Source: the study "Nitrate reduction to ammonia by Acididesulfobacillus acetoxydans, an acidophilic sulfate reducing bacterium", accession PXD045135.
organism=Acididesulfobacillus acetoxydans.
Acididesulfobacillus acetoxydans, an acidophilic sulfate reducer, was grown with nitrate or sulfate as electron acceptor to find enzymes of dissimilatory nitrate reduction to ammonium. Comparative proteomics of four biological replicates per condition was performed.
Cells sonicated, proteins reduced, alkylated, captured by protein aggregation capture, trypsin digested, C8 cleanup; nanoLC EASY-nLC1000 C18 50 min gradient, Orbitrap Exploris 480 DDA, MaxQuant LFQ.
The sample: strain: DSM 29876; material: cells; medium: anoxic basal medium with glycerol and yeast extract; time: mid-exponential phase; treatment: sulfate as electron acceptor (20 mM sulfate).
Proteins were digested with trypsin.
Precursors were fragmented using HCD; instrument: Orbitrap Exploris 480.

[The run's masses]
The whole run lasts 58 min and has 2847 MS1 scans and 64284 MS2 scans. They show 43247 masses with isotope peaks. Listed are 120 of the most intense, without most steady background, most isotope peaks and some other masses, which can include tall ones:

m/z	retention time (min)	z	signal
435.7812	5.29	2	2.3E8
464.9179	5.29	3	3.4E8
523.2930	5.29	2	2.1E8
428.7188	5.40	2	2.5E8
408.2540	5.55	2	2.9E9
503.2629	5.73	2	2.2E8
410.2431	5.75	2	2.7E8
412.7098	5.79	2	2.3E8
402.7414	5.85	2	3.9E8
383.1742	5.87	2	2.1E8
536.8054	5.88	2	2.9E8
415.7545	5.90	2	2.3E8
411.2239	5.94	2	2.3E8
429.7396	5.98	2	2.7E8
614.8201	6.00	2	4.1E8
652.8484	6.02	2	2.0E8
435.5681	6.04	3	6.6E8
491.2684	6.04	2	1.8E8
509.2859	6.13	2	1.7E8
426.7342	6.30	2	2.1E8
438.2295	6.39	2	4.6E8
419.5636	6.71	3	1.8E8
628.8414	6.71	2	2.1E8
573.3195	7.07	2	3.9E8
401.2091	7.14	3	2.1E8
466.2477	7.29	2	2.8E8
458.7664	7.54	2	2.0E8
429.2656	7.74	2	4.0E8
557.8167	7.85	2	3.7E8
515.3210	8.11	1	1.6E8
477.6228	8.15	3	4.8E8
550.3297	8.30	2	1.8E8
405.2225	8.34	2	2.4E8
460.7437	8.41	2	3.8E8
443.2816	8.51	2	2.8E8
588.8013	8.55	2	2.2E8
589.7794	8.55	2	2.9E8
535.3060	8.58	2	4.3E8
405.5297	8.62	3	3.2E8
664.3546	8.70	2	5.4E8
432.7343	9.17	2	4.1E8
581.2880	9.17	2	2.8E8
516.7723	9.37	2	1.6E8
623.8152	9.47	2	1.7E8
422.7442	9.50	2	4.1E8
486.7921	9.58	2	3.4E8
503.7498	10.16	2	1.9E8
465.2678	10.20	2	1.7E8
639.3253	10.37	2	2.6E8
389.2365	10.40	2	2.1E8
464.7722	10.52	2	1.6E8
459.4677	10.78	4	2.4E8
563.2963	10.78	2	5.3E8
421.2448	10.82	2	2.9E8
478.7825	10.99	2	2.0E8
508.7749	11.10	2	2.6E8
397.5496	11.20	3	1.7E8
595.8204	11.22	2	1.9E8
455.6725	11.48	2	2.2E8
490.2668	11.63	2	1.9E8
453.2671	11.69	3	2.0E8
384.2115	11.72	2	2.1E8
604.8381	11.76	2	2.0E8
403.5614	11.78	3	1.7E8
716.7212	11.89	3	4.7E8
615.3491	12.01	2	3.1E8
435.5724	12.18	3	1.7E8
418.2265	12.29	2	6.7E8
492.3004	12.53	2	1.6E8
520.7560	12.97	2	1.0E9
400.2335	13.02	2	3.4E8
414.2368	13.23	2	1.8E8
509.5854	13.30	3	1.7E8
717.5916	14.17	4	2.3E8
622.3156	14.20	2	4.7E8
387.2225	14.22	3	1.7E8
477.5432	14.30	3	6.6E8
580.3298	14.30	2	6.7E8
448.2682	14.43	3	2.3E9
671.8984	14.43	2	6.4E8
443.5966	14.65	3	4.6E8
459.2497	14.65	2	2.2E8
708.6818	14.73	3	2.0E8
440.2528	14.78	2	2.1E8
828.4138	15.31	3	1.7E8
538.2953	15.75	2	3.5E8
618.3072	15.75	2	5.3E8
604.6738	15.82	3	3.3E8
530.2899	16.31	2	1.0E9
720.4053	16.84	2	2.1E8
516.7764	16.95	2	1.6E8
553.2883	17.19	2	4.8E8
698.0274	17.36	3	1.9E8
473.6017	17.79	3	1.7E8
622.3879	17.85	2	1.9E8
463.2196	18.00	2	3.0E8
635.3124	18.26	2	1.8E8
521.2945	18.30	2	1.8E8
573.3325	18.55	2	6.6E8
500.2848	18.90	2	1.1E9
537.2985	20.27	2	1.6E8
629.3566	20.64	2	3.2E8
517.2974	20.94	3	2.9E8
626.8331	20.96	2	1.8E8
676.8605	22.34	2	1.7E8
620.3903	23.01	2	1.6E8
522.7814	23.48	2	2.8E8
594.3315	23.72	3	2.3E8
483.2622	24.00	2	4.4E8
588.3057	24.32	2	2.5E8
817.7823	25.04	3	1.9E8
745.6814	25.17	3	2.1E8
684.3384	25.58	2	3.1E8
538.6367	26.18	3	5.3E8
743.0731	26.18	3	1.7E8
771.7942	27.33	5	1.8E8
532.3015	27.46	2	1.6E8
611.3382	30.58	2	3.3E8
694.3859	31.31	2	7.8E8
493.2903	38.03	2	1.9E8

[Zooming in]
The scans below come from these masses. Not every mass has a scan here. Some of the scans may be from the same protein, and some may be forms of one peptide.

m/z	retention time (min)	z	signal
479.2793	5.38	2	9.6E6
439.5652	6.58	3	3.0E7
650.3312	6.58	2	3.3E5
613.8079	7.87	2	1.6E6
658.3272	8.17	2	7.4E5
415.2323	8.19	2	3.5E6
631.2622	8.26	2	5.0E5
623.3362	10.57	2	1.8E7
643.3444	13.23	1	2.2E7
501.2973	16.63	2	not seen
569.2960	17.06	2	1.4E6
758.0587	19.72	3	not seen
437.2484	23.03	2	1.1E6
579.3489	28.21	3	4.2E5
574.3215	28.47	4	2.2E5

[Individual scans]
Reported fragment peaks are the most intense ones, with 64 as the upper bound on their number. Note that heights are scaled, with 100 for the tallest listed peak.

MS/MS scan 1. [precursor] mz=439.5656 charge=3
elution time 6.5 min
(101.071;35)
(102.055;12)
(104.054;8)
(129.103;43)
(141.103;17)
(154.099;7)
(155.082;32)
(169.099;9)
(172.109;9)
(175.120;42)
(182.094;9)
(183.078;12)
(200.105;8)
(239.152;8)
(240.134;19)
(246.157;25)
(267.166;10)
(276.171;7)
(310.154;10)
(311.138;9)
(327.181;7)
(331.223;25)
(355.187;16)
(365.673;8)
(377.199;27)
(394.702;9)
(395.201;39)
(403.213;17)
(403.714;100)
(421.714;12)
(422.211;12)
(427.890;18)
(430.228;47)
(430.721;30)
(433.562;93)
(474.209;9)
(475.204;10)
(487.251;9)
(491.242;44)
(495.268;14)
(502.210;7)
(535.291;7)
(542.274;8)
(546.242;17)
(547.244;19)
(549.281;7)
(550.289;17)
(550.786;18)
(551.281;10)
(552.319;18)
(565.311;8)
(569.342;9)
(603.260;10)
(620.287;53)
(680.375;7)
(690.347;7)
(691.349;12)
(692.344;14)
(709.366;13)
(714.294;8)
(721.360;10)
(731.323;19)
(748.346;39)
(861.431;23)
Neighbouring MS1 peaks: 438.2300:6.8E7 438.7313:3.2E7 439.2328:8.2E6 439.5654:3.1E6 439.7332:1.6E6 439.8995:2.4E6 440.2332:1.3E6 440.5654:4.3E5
Marked peaks: 175.12 = y(1); 246.16 = y(2); 377.20 = y(3); 491.24 = y(4); 620.29 = y(5); 748.35 = y(6); 861.43 = y(7); 495.27 = y(8)^2; 200.11 = b(2); 569.34 = b(5); 603.26 = y(5)-NH3; 731.32 = y(6)-NH3; 365.67 = y(6)-H2O^2; 422.21 = y(7)-H2O^2; 550.29 = y(9)-H2O^2; 550.79 = y(9)-NH3^2; 182.09 = b(2)-H2O; 183.08 = b(2)-NH3; 310.15 = b(3)-H2O; 311.14 = b(3)-NH3; 552.32 = b(5)-NH3; 276.17 = b(5)-H2O^2; 680.38 = b(6)-NH3; 101.07 = a(1); 172.11 = a(2); 433.56 = parent-H2O^3; 102.06 = imm E; 104.05 = imm M
Likeliest peptide: QAQKLQENMAR
Confidence: almost certain
Protein: Nucleoid-associated protein DEACI_0491 (DEACI_0491, A0A8S0XUY3)

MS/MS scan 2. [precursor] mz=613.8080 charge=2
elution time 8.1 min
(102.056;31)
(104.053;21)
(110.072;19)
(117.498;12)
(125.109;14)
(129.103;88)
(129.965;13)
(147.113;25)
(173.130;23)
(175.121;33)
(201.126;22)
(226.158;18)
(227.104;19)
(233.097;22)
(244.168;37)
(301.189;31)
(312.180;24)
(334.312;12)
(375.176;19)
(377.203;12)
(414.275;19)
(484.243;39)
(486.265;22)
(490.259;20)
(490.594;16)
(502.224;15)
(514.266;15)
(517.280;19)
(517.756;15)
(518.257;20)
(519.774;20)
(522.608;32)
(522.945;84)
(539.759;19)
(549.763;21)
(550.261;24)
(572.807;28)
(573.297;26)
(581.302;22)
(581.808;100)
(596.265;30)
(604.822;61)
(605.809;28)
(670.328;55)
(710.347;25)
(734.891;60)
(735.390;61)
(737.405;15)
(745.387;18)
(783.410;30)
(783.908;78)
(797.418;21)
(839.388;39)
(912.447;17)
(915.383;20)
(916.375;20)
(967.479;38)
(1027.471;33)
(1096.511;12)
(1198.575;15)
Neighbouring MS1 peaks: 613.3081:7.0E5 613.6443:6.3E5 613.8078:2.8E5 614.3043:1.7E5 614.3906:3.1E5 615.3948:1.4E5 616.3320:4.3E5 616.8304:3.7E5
Marked peaks: no assignments
Likeliest peptide: unassigned

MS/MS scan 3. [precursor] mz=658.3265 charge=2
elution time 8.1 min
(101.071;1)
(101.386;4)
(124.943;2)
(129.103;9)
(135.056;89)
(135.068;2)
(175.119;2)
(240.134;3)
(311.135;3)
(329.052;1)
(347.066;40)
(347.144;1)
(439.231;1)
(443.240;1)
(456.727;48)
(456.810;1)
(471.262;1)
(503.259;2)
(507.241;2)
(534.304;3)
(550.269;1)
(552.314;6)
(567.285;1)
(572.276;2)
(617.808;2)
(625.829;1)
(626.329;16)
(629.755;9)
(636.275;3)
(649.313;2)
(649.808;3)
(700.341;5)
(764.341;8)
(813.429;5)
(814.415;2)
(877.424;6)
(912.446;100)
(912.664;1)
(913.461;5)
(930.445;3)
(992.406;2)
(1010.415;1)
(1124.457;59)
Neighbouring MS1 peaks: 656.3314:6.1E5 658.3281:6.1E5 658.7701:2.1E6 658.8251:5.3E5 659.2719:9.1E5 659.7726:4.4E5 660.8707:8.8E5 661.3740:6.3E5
Marked peaks: 175.12 = y(1); 507.24 = y(4); 636.28 = y(5); 764.34 = y(6); 877.42 = y(7); 503.26 = y(8)^2; 567.29 = y(9)^2; 311.14 = b(3); 439.23 = b(4); 552.31 = b(5); 443.24 = y(4)-CH4SO; 572.28 = y(5)-CH4SO; 700.34 = y(6)-CH4SO; 471.26 = y(8)-CH4SO^2; 534.30 = b(5)-H2O; 626.33 = parent-CH4SO^2; 649.31 = parent-H2O^2; 649.81 = parent-NH3^2; 101.07 = imm Q
Likeliest peptide: [Gln->pyro-Glu]-QAQKLQENM[Oxidation]AR
Confidence: highly likely
Protein: Nucleoid-associated protein DEACI_0491 (DEACI_0491, A0A8S0XUY3)

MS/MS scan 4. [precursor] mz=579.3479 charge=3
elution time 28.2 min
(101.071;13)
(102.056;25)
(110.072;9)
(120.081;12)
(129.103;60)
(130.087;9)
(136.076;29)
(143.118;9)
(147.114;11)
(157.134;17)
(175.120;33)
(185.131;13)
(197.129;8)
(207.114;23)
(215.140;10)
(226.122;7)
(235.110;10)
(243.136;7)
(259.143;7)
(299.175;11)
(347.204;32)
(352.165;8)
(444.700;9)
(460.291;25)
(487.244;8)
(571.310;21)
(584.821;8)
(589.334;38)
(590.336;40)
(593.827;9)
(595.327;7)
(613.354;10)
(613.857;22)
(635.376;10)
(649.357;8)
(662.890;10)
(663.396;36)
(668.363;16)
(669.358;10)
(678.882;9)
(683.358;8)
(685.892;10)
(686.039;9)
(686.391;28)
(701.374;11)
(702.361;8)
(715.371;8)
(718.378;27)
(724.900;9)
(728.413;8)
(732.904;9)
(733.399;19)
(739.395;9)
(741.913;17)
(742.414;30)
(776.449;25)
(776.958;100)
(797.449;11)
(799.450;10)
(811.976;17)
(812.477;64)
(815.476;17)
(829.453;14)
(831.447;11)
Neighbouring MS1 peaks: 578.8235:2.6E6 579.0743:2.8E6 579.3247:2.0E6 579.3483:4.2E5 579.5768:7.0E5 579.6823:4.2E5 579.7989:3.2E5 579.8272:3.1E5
Marked peaks: 175.12 = y(1); 613.35 = y(11)^2; 662.89 = y(12)^2; 776.45 = y(15)^2; 811.98 = y(16)^2; 185.13 = b(2); 299.18 = b(4); 259.14 = y(2)-NH3; 157.13 = a(2); 102.06 = imm E
Likeliest peptide: IAGGLVAIVENRPGITR
Confidence: highly likely
Protein: GTPase Der (der, A0A8S0W3V3)
Apparently also in the isolation window: RLDSLTKPQGSLGQLEEIATR [z=4] - 347.20 = y(3); 460.29 = y(4); 589.33 = y(5); 686.39 = b(6); 718.38 = y(6)

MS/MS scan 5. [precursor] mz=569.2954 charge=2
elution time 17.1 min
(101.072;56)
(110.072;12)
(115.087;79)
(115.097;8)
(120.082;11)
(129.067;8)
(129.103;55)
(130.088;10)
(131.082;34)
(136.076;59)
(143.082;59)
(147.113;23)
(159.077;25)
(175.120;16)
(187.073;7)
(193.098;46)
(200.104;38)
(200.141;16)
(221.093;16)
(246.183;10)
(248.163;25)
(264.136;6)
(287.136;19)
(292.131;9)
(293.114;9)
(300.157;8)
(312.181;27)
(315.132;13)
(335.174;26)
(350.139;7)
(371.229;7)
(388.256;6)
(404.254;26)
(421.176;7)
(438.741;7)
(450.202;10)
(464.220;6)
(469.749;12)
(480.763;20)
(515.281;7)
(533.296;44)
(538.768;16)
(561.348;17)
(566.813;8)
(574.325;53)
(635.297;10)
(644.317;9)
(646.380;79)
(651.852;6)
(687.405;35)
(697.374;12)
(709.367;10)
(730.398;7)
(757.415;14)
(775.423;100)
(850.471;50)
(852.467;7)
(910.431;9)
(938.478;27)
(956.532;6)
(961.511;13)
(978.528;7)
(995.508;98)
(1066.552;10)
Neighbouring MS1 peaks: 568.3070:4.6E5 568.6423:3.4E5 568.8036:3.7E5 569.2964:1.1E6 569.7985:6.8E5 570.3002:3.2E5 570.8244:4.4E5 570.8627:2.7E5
Marked peaks: 147.11 = y(1); 248.16 = y(2); 404.25 = y(4); 533.30 = y(5); 646.38 = y(6); 775.42 = y(7); 469.75 = y(8)^2; 995.51 = y(9); 1066.55 = y(10); 143.08 = b(2); 200.10 = b(3); 129.10 = y(1)-H2O; 130.09 = y(1)-NH3; 515.28 = y(5)-H2O; 757.42 = y(7)-H2O; 115.09 = a(2); 101.07 = internal AG-CO; 129.07 = internal AG; 159.08 = internal EG-CO; 187.07 = internal EG; 193.10 = internal GY-CO; 221.09 = internal GY; 292.13 = internal AGY; 293.11 = internal YE; 300.16 = internal IEG; 350.14 = internal GYE; 421.18 = internal AGYE; 136.08 = imm Y
Likeliest peptide: AAGYEIEGVTK
Confidence: almost certain
Protein: Bifunctional ligase/repressor BirA (birA, A0A8S0VVP7)

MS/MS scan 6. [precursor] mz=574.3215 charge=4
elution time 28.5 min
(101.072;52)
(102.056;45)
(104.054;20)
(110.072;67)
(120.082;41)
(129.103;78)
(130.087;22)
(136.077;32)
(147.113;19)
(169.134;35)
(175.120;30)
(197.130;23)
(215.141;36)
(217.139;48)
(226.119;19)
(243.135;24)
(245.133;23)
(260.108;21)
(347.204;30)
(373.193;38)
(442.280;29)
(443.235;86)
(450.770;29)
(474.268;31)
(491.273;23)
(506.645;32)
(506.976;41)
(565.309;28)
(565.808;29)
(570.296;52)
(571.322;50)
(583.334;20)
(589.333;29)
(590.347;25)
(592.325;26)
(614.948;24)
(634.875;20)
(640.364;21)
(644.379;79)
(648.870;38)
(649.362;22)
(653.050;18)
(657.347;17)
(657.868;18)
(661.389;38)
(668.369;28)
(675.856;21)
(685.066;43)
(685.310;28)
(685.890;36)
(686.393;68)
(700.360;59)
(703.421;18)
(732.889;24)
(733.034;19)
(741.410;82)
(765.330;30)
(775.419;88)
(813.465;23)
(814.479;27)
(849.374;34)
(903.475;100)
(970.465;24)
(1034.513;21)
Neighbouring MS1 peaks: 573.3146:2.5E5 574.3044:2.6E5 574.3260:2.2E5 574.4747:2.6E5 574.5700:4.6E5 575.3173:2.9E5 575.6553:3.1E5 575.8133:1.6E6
Marked peaks: no assignments
Likeliest peptide: unassigned

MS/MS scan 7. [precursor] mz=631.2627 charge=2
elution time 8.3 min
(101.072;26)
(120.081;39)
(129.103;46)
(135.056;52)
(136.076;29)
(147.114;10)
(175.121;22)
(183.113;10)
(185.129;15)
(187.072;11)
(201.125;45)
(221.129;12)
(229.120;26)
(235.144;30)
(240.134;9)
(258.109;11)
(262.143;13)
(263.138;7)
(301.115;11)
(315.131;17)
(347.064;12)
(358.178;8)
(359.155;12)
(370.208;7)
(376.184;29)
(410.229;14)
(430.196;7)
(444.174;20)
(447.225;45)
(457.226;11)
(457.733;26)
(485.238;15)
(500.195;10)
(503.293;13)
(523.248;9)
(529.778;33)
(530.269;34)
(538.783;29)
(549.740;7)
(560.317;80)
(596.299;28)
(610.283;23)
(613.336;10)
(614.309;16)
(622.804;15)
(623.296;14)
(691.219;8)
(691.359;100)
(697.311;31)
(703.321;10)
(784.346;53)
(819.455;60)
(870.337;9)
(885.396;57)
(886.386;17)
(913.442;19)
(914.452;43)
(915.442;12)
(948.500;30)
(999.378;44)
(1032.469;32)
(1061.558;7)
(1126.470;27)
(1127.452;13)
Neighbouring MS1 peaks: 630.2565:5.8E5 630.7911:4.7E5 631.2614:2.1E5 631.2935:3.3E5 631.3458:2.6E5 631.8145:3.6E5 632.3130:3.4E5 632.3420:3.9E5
Marked peaks: no assignments
Likeliest peptide: unknown
Several fragments fit a peptide of similar m/z: EVFTSSSSSSSR [z=2] - 175.12 = y(1); 229.12 = b(2); 376.18 = b(3); 523.25 = y(5); 610.28 = y(6); 697.31 = y(7); 784.35 = y(8); 885.40 = y(9)

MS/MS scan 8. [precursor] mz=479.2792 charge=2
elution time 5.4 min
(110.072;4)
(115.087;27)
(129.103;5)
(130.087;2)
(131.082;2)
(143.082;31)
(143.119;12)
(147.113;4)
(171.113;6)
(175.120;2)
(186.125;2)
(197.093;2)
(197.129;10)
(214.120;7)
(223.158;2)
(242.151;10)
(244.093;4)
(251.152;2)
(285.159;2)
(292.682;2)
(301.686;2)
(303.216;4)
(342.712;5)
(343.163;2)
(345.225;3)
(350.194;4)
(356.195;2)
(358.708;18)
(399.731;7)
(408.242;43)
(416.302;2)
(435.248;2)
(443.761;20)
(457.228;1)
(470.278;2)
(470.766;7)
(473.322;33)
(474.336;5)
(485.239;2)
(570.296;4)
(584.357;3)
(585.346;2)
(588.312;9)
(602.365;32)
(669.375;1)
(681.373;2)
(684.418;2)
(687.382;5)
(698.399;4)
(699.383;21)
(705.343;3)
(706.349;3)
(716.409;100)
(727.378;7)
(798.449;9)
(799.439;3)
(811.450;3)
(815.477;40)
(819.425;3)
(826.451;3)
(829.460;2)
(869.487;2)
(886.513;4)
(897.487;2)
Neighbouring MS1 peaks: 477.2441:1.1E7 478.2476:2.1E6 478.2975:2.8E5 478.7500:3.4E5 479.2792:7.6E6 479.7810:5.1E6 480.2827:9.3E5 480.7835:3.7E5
Marked peaks: 147.11 = y(1); 303.22 = y(2); 416.30 = y(3); 473.32 = y(4); 602.37 = y(5); 301.69 = y(5)^2; 716.41 = y(6); 358.71 = y(6)^2; 815.48 = y(7); 408.24 = y(7)^2; 886.51 = y(8); 443.76 = y(8)^2; 143.08 = b(2); 242.15 = b(3); 356.20 = b(4); 485.24 = b(5); 811.45 = b(8); 129.10 = y(1)-H2O; 130.09 = y(1)-NH3; 584.36 = y(5)-H2O; 292.68 = y(5)-H2O^2; 698.40 = y(6)-H2O; 699.38 = y(6)-NH3; 350.19 = y(6)-NH3^2; 798.45 = y(7)-NH3; 399.73 = y(7)-NH3^2; 869.49 = y(8)-NH3; 435.25 = y(8)-NH3^2; 115.09 = a(2); 470.28 = parent-H2O^2; 470.77 = parent-NH3^2; 143.12 = internal AV-CO; 171.11 = internal AV; 186.13 = internal VN-CO; 214.12 = internal VN; 244.09 = internal NE; 285.16 = internal AVN; 343.16 = internal VNE
Likeliest peptide: AAVNEGLRK
Confidence: almost certain
Protein: Nucleoid-associated protein DEACI_0491 (DEACI_0491, A0A8S0XUY3)

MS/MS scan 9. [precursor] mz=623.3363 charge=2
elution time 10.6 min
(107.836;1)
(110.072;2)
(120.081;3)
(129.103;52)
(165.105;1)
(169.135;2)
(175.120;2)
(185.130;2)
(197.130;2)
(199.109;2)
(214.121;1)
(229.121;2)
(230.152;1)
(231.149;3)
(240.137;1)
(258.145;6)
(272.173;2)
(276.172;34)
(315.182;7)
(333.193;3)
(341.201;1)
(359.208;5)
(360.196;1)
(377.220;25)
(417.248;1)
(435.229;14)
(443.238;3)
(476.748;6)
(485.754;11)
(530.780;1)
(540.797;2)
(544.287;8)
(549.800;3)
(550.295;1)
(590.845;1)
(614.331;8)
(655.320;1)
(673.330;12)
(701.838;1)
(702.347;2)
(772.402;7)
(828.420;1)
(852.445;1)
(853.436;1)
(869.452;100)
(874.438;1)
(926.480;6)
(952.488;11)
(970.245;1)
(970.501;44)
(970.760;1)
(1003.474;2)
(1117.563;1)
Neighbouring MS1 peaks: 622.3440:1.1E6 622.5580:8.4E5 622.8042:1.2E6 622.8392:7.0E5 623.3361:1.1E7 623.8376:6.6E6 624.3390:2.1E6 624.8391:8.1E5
Marked peaks: 175.12 = y(1); 272.17 = y(2); 443.24 = y(4); 544.29 = y(5); 673.33 = y(6); 772.40 = y(7); 869.45 = y(8); 435.23 = y(8)^2; 970.50 = y(9); 485.75 = y(9)^2; 549.80 = y(10)^2; 276.17 = b(2); 377.22 = b(3); 655.32 = y(6)-H2O; 952.49 = y(9)-H2O; 476.75 = y(9)-H2O^2; 540.80 = y(10)-H2O^2; 359.21 = b(3)-H2O; 360.20 = b(3)-NH3; 614.33 = parent-H2O^2; 169.14 = internal PV-CO; 197.13 = internal PV; 199.11 = internal TP; 229.12 = internal VE; 230.15 = internal KT; 120.08 = imm F
Likeliest peptide: FKTPVETGNPR
Confidence: almost certain
Protein: CobQ/CobB/MinD/ParA nucleotide binding domain protein (DEACI_4122, A0A8S0WAB2)

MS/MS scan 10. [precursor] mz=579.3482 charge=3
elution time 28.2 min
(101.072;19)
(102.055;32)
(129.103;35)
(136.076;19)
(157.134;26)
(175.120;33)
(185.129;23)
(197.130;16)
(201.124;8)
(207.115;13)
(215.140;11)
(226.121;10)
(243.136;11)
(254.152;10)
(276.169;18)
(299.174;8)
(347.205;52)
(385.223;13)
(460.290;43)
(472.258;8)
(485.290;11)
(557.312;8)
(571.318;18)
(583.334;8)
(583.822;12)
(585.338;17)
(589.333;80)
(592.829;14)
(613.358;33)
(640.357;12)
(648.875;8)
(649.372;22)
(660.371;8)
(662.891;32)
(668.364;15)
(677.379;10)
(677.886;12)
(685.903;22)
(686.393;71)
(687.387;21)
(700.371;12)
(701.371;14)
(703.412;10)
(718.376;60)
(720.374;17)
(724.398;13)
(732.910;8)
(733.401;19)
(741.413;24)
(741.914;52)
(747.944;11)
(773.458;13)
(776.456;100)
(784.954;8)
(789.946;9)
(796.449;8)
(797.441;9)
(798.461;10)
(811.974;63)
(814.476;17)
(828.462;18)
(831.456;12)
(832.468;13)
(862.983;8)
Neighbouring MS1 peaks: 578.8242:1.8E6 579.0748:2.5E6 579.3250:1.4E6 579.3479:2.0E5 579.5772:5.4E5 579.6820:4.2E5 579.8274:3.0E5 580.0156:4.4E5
Same precursor as scan 4 and at about the same time. Shared peaks include that scan's b(2), b(4), y(1), y(11)^2, y(12)^2, y(15)^2 and y(16)^2.
Marked peaks: 175.12 = y(1); 276.17 = y(2); 613.36 = y(11)^2; 662.89 = y(12)^2; 747.94 = y(14)^2; 776.46 = y(15)^2; 811.97 = y(16)^2; 185.13 = b(2); 299.17 = b(4); 796.45 = y(7)-NH3; 157.13 = a(2); 102.06 = imm E
Likeliest peptide: IAGGLVAIVENRPGITR
Confidence: almost certain
Protein: GTPase Der (der, A0A8S0W3V3)
Apparently also in the isolation window: RLDSLTKPQGSLGQLEEIATR [z=4] - 347.21 = y(3); 385.22 = b(3); 460.29 = y(4); 585.34 = b(5); 589.33 = y(5); 718.38 = y(6); 831.46 = y(7)

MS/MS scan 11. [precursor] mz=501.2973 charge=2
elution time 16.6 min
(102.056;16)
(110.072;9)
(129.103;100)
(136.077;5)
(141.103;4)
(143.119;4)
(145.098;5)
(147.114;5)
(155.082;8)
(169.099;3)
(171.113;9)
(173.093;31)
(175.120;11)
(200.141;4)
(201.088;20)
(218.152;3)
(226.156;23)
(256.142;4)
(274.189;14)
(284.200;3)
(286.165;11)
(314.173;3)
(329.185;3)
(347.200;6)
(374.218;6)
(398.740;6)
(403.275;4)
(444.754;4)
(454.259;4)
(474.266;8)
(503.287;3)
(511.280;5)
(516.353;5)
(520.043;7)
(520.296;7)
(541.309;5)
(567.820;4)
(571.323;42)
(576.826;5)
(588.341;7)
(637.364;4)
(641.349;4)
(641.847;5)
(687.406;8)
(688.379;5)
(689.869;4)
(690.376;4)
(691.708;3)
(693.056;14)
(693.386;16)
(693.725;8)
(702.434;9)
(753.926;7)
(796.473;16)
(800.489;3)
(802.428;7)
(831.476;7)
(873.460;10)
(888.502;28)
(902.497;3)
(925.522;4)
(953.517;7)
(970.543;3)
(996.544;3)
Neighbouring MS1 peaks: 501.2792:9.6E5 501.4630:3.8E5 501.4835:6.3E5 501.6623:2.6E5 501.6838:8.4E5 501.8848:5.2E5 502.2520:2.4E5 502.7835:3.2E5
Marked peaks: 147.11 = y(1); 516.35 = y(5); 702.43 = y(6); 831.48 = y(7); 888.50 = y(8); 444.75 = y(8)^2; 171.11 = b(2); 129.10 = y(1)-H2O; 143.12 = a(2); 102.06 = imm E
Likeliest peptide: IGEWLAGKK
Confidence: highly likely
Protein: Signal transduction histidine kinase, sporulation regulator SpoOB (DEACI_0043, A0A8S0WV81)
Apparently also in the isolation window: AEPKPAEVRESIAKAEPKPAEVR [z=5] - 175.12 = y(1); 201.09 = b(2); 274.19 = y(2); 474.27 = y(4); 571.32 = y(5); 796.47 = y(7); 925.52 = y(8)

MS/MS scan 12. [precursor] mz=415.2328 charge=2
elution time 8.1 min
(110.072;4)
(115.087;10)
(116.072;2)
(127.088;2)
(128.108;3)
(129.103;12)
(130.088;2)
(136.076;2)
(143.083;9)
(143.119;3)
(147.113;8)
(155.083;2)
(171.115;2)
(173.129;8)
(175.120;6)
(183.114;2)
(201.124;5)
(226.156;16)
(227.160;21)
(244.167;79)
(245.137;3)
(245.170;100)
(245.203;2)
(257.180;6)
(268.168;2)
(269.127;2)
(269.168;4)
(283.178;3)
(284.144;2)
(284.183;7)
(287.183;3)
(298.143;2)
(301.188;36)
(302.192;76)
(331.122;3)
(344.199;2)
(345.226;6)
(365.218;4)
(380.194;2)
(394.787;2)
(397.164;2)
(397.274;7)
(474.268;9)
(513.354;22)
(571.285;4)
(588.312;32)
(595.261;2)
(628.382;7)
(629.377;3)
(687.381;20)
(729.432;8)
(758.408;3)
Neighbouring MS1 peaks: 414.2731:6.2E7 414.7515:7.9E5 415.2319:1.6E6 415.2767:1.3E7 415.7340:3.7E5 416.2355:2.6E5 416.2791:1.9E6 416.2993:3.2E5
Compared with scan 8, the neutral mass is about 128.09 Da lighter. The peaks in common include that scan's b(2). Shifted by that mass: that scan's y(2) to 175.12 (y(1) here), y(4) to 345.23 (y(3) here), y(5) to 474.27 (y(4) here), y(6) to 588.31 (y(5) here), y(7) to 687.38 (y(6) here).
Marked peaks: 175.12 = y(1); 345.23 = y(3); 474.27 = y(4); 588.31 = y(5); 687.38 = y(6); 344.20 = y(6)^2; 758.41 = y(7); 143.08 = b(2); 571.29 = y(5)-NH3; 115.09 = a(2)
Likeliest peptide: AAVNEGLR
Confidence: almost certain
Protein: Nucleoid-associated protein DEACI_0491 (DEACI_0491, A0A8S0XUY3)

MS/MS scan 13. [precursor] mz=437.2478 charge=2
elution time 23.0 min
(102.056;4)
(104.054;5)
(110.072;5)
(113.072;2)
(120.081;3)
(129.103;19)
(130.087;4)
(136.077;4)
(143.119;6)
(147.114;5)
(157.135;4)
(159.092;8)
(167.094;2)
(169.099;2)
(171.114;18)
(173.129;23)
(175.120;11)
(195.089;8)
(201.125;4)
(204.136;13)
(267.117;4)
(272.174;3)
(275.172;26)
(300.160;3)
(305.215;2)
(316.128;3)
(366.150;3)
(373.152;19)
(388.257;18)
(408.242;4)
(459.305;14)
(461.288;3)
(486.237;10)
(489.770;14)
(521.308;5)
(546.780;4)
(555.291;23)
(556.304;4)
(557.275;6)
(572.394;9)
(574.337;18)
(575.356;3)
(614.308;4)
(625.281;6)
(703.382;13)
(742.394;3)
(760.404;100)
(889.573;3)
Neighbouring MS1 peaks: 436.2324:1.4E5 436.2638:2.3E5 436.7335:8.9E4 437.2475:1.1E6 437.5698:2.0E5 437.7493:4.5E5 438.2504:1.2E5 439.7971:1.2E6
Relative to scan 11, this peptide measures about 128.10 Da lighter. Shared peaks include that scan's b(2) and y(1). Moved by the same mass: scan 11's y(5) to 388.26 (y(4) here), y(6) to 574.34 (y(5) here), y(7) to 703.38 (y(6) here), y(8) to 760.40 (y(7) here).
Marked peaks: 147.11 = y(1); 204.14 = y(2); 275.17 = y(3); 388.26 = y(4); 574.34 = y(5); 703.38 = y(6); 760.40 = y(7); 171.11 = b(2); 300.16 = b(3); 486.24 = b(4); 129.10 = y(1)-H2O; 130.09 = y(1)-NH3; 742.39 = y(7)-H2O; 143.12 = a(2); 373.15 = internal GEW; 102.06 = imm E; 159.09 = imm W
Likeliest peptide: IGEWLAGK
Confidence: almost certain
Protein: Signal transduction histidine kinase, sporulation regulator SpoOB (DEACI_0043, A0A8S0WV81)

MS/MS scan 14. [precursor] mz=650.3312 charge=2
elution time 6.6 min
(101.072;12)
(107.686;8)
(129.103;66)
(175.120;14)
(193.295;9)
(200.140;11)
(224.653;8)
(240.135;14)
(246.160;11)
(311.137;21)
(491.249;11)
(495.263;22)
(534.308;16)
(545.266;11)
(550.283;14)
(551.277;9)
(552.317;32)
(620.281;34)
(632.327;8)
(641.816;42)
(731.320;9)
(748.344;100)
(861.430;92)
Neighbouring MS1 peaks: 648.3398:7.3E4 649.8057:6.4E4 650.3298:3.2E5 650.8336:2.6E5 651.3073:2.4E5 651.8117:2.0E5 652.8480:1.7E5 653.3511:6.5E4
Relative to scan 3, the neutral mass is about 15.99 Da lighter. Recurring here: scan 3's b(3), b(5) and y(1). Shifted by that mass, divided by the ion's charge: scan 3's y(5) to 620.28, y(6) to 748.34, y(7) to 861.43, y(8)^2 to 495.26.
Marked peaks: 175.12 = y(1); 246.16 = y(2); 620.28 = y(5); 748.34 = y(6); 861.43 = y(7); 495.26 = y(8)^2; 311.14 = b(3); 552.32 = b(5); 731.32 = y(6)-NH3; 534.31 = b(5)-H2O; 641.82 = parent-NH3^2; 101.07 = imm Q
Likeliest peptide: [Gln->pyro-Glu]-QAQKLQENMAR
Confidence: almost certain
Protein: Nucleoid-associated protein DEACI_0491 (DEACI_0491, A0A8S0XUY3)

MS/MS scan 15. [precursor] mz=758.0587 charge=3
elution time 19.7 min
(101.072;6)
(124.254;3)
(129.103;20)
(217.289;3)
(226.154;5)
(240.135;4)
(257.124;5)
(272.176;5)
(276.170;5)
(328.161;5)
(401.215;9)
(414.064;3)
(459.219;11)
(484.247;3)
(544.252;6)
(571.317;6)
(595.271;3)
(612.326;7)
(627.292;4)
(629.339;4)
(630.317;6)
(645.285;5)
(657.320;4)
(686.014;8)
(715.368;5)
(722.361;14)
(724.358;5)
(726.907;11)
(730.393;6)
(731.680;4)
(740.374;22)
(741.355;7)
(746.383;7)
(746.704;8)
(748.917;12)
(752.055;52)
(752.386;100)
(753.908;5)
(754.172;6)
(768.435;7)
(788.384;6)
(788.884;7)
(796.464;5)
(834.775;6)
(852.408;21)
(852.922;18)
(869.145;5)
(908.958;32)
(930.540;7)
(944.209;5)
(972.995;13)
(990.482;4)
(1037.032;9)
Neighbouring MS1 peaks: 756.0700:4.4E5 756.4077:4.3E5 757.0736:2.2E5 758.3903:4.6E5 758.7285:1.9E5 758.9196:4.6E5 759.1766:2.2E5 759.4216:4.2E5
Marked peaks: 276.17 = y(2); 788.38 = y(13)^2; 852.41 = y(14)^2; 908.96 = y(15)^2; 973.00 = y(16)^2; 1037.03 = y(17)^2; 715.37 = y(18)^3; 328.16 = b(3); 740.37 = b(13)-H2O^2; 990.48 = b(17)-NH3^2; 101.07 = a(1); 752.06 = parent-H2O^3; 752.39 = parent-NH3^3; 788.88 = y(13)^2+i
Likeliest peptide: QAQKLQENMARAQEELQTR
Confidence: highly likely
Protein: Nucleoid-associated protein DEACI_0491 (DEACI_0491, A0A8S0XUY3)

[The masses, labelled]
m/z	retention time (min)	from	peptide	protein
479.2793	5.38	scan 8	AAVNEGLRK	Nucleoid-associated protein DEACI_0491 (A0A8S0XUY3)
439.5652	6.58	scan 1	QAQKLQENMAR	Nucleoid-associated protein DEACI_0491 (A0A8S0XUY3)
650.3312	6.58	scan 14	[Gln->pyro-Glu]-QAQKLQENMAR	Nucleoid-associated protein DEACI_0491 (A0A8S0XUY3)
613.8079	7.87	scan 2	unlabelled	-
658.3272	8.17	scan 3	[Gln->pyro-Glu]-QAQKLQENM[Oxidation]AR	Nucleoid-associated protein DEACI_0491 (A0A8S0XUY3)
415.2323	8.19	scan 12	AAVNEGLR	Nucleoid-associated protein DEACI_0491 (A0A8S0XUY3)
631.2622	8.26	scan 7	unlabelled	-
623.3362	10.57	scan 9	FKTPVETGNPR	CobQ/CobB/MinD/ParA nucleotide binding domain protein (A0A8S0WAB2)
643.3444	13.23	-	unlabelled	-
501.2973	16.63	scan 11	IGEWLAGKK	Signal transduction histidine kinase, sporulation regulator SpoOB (A0A8S0WV81)
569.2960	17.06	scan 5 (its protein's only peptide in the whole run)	AAGYEIEGVTK	birA (rests on one peptide)
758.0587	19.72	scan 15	QAQKLQENMARAQEELQTR	Nucleoid-associated protein DEACI_0491 (A0A8S0XUY3)
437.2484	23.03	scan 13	IGEWLAGK	Signal transduction histidine kinase, sporulation regulator SpoOB (A0A8S0WV81)
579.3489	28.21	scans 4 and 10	IAGGLVAIVENRPGITR	der
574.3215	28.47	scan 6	unlabelled	-

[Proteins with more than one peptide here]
- Scans 1, 3, 8, 12, 14 and 15: 4 peptides of Nucleoid-associated protein DEACI_0491 (DEACI_0491, A0A8S0XUY3). These scans cover residues 19-37 and 82-90 of its 112 residues.
- Scans 11 and 13: 2 peptides of Signal transduction histidine kinase, sporulation regulator SpoOB (DEACI_0043, A0A8S0WV81). These scans cover residues 172-180 of its 189 residues.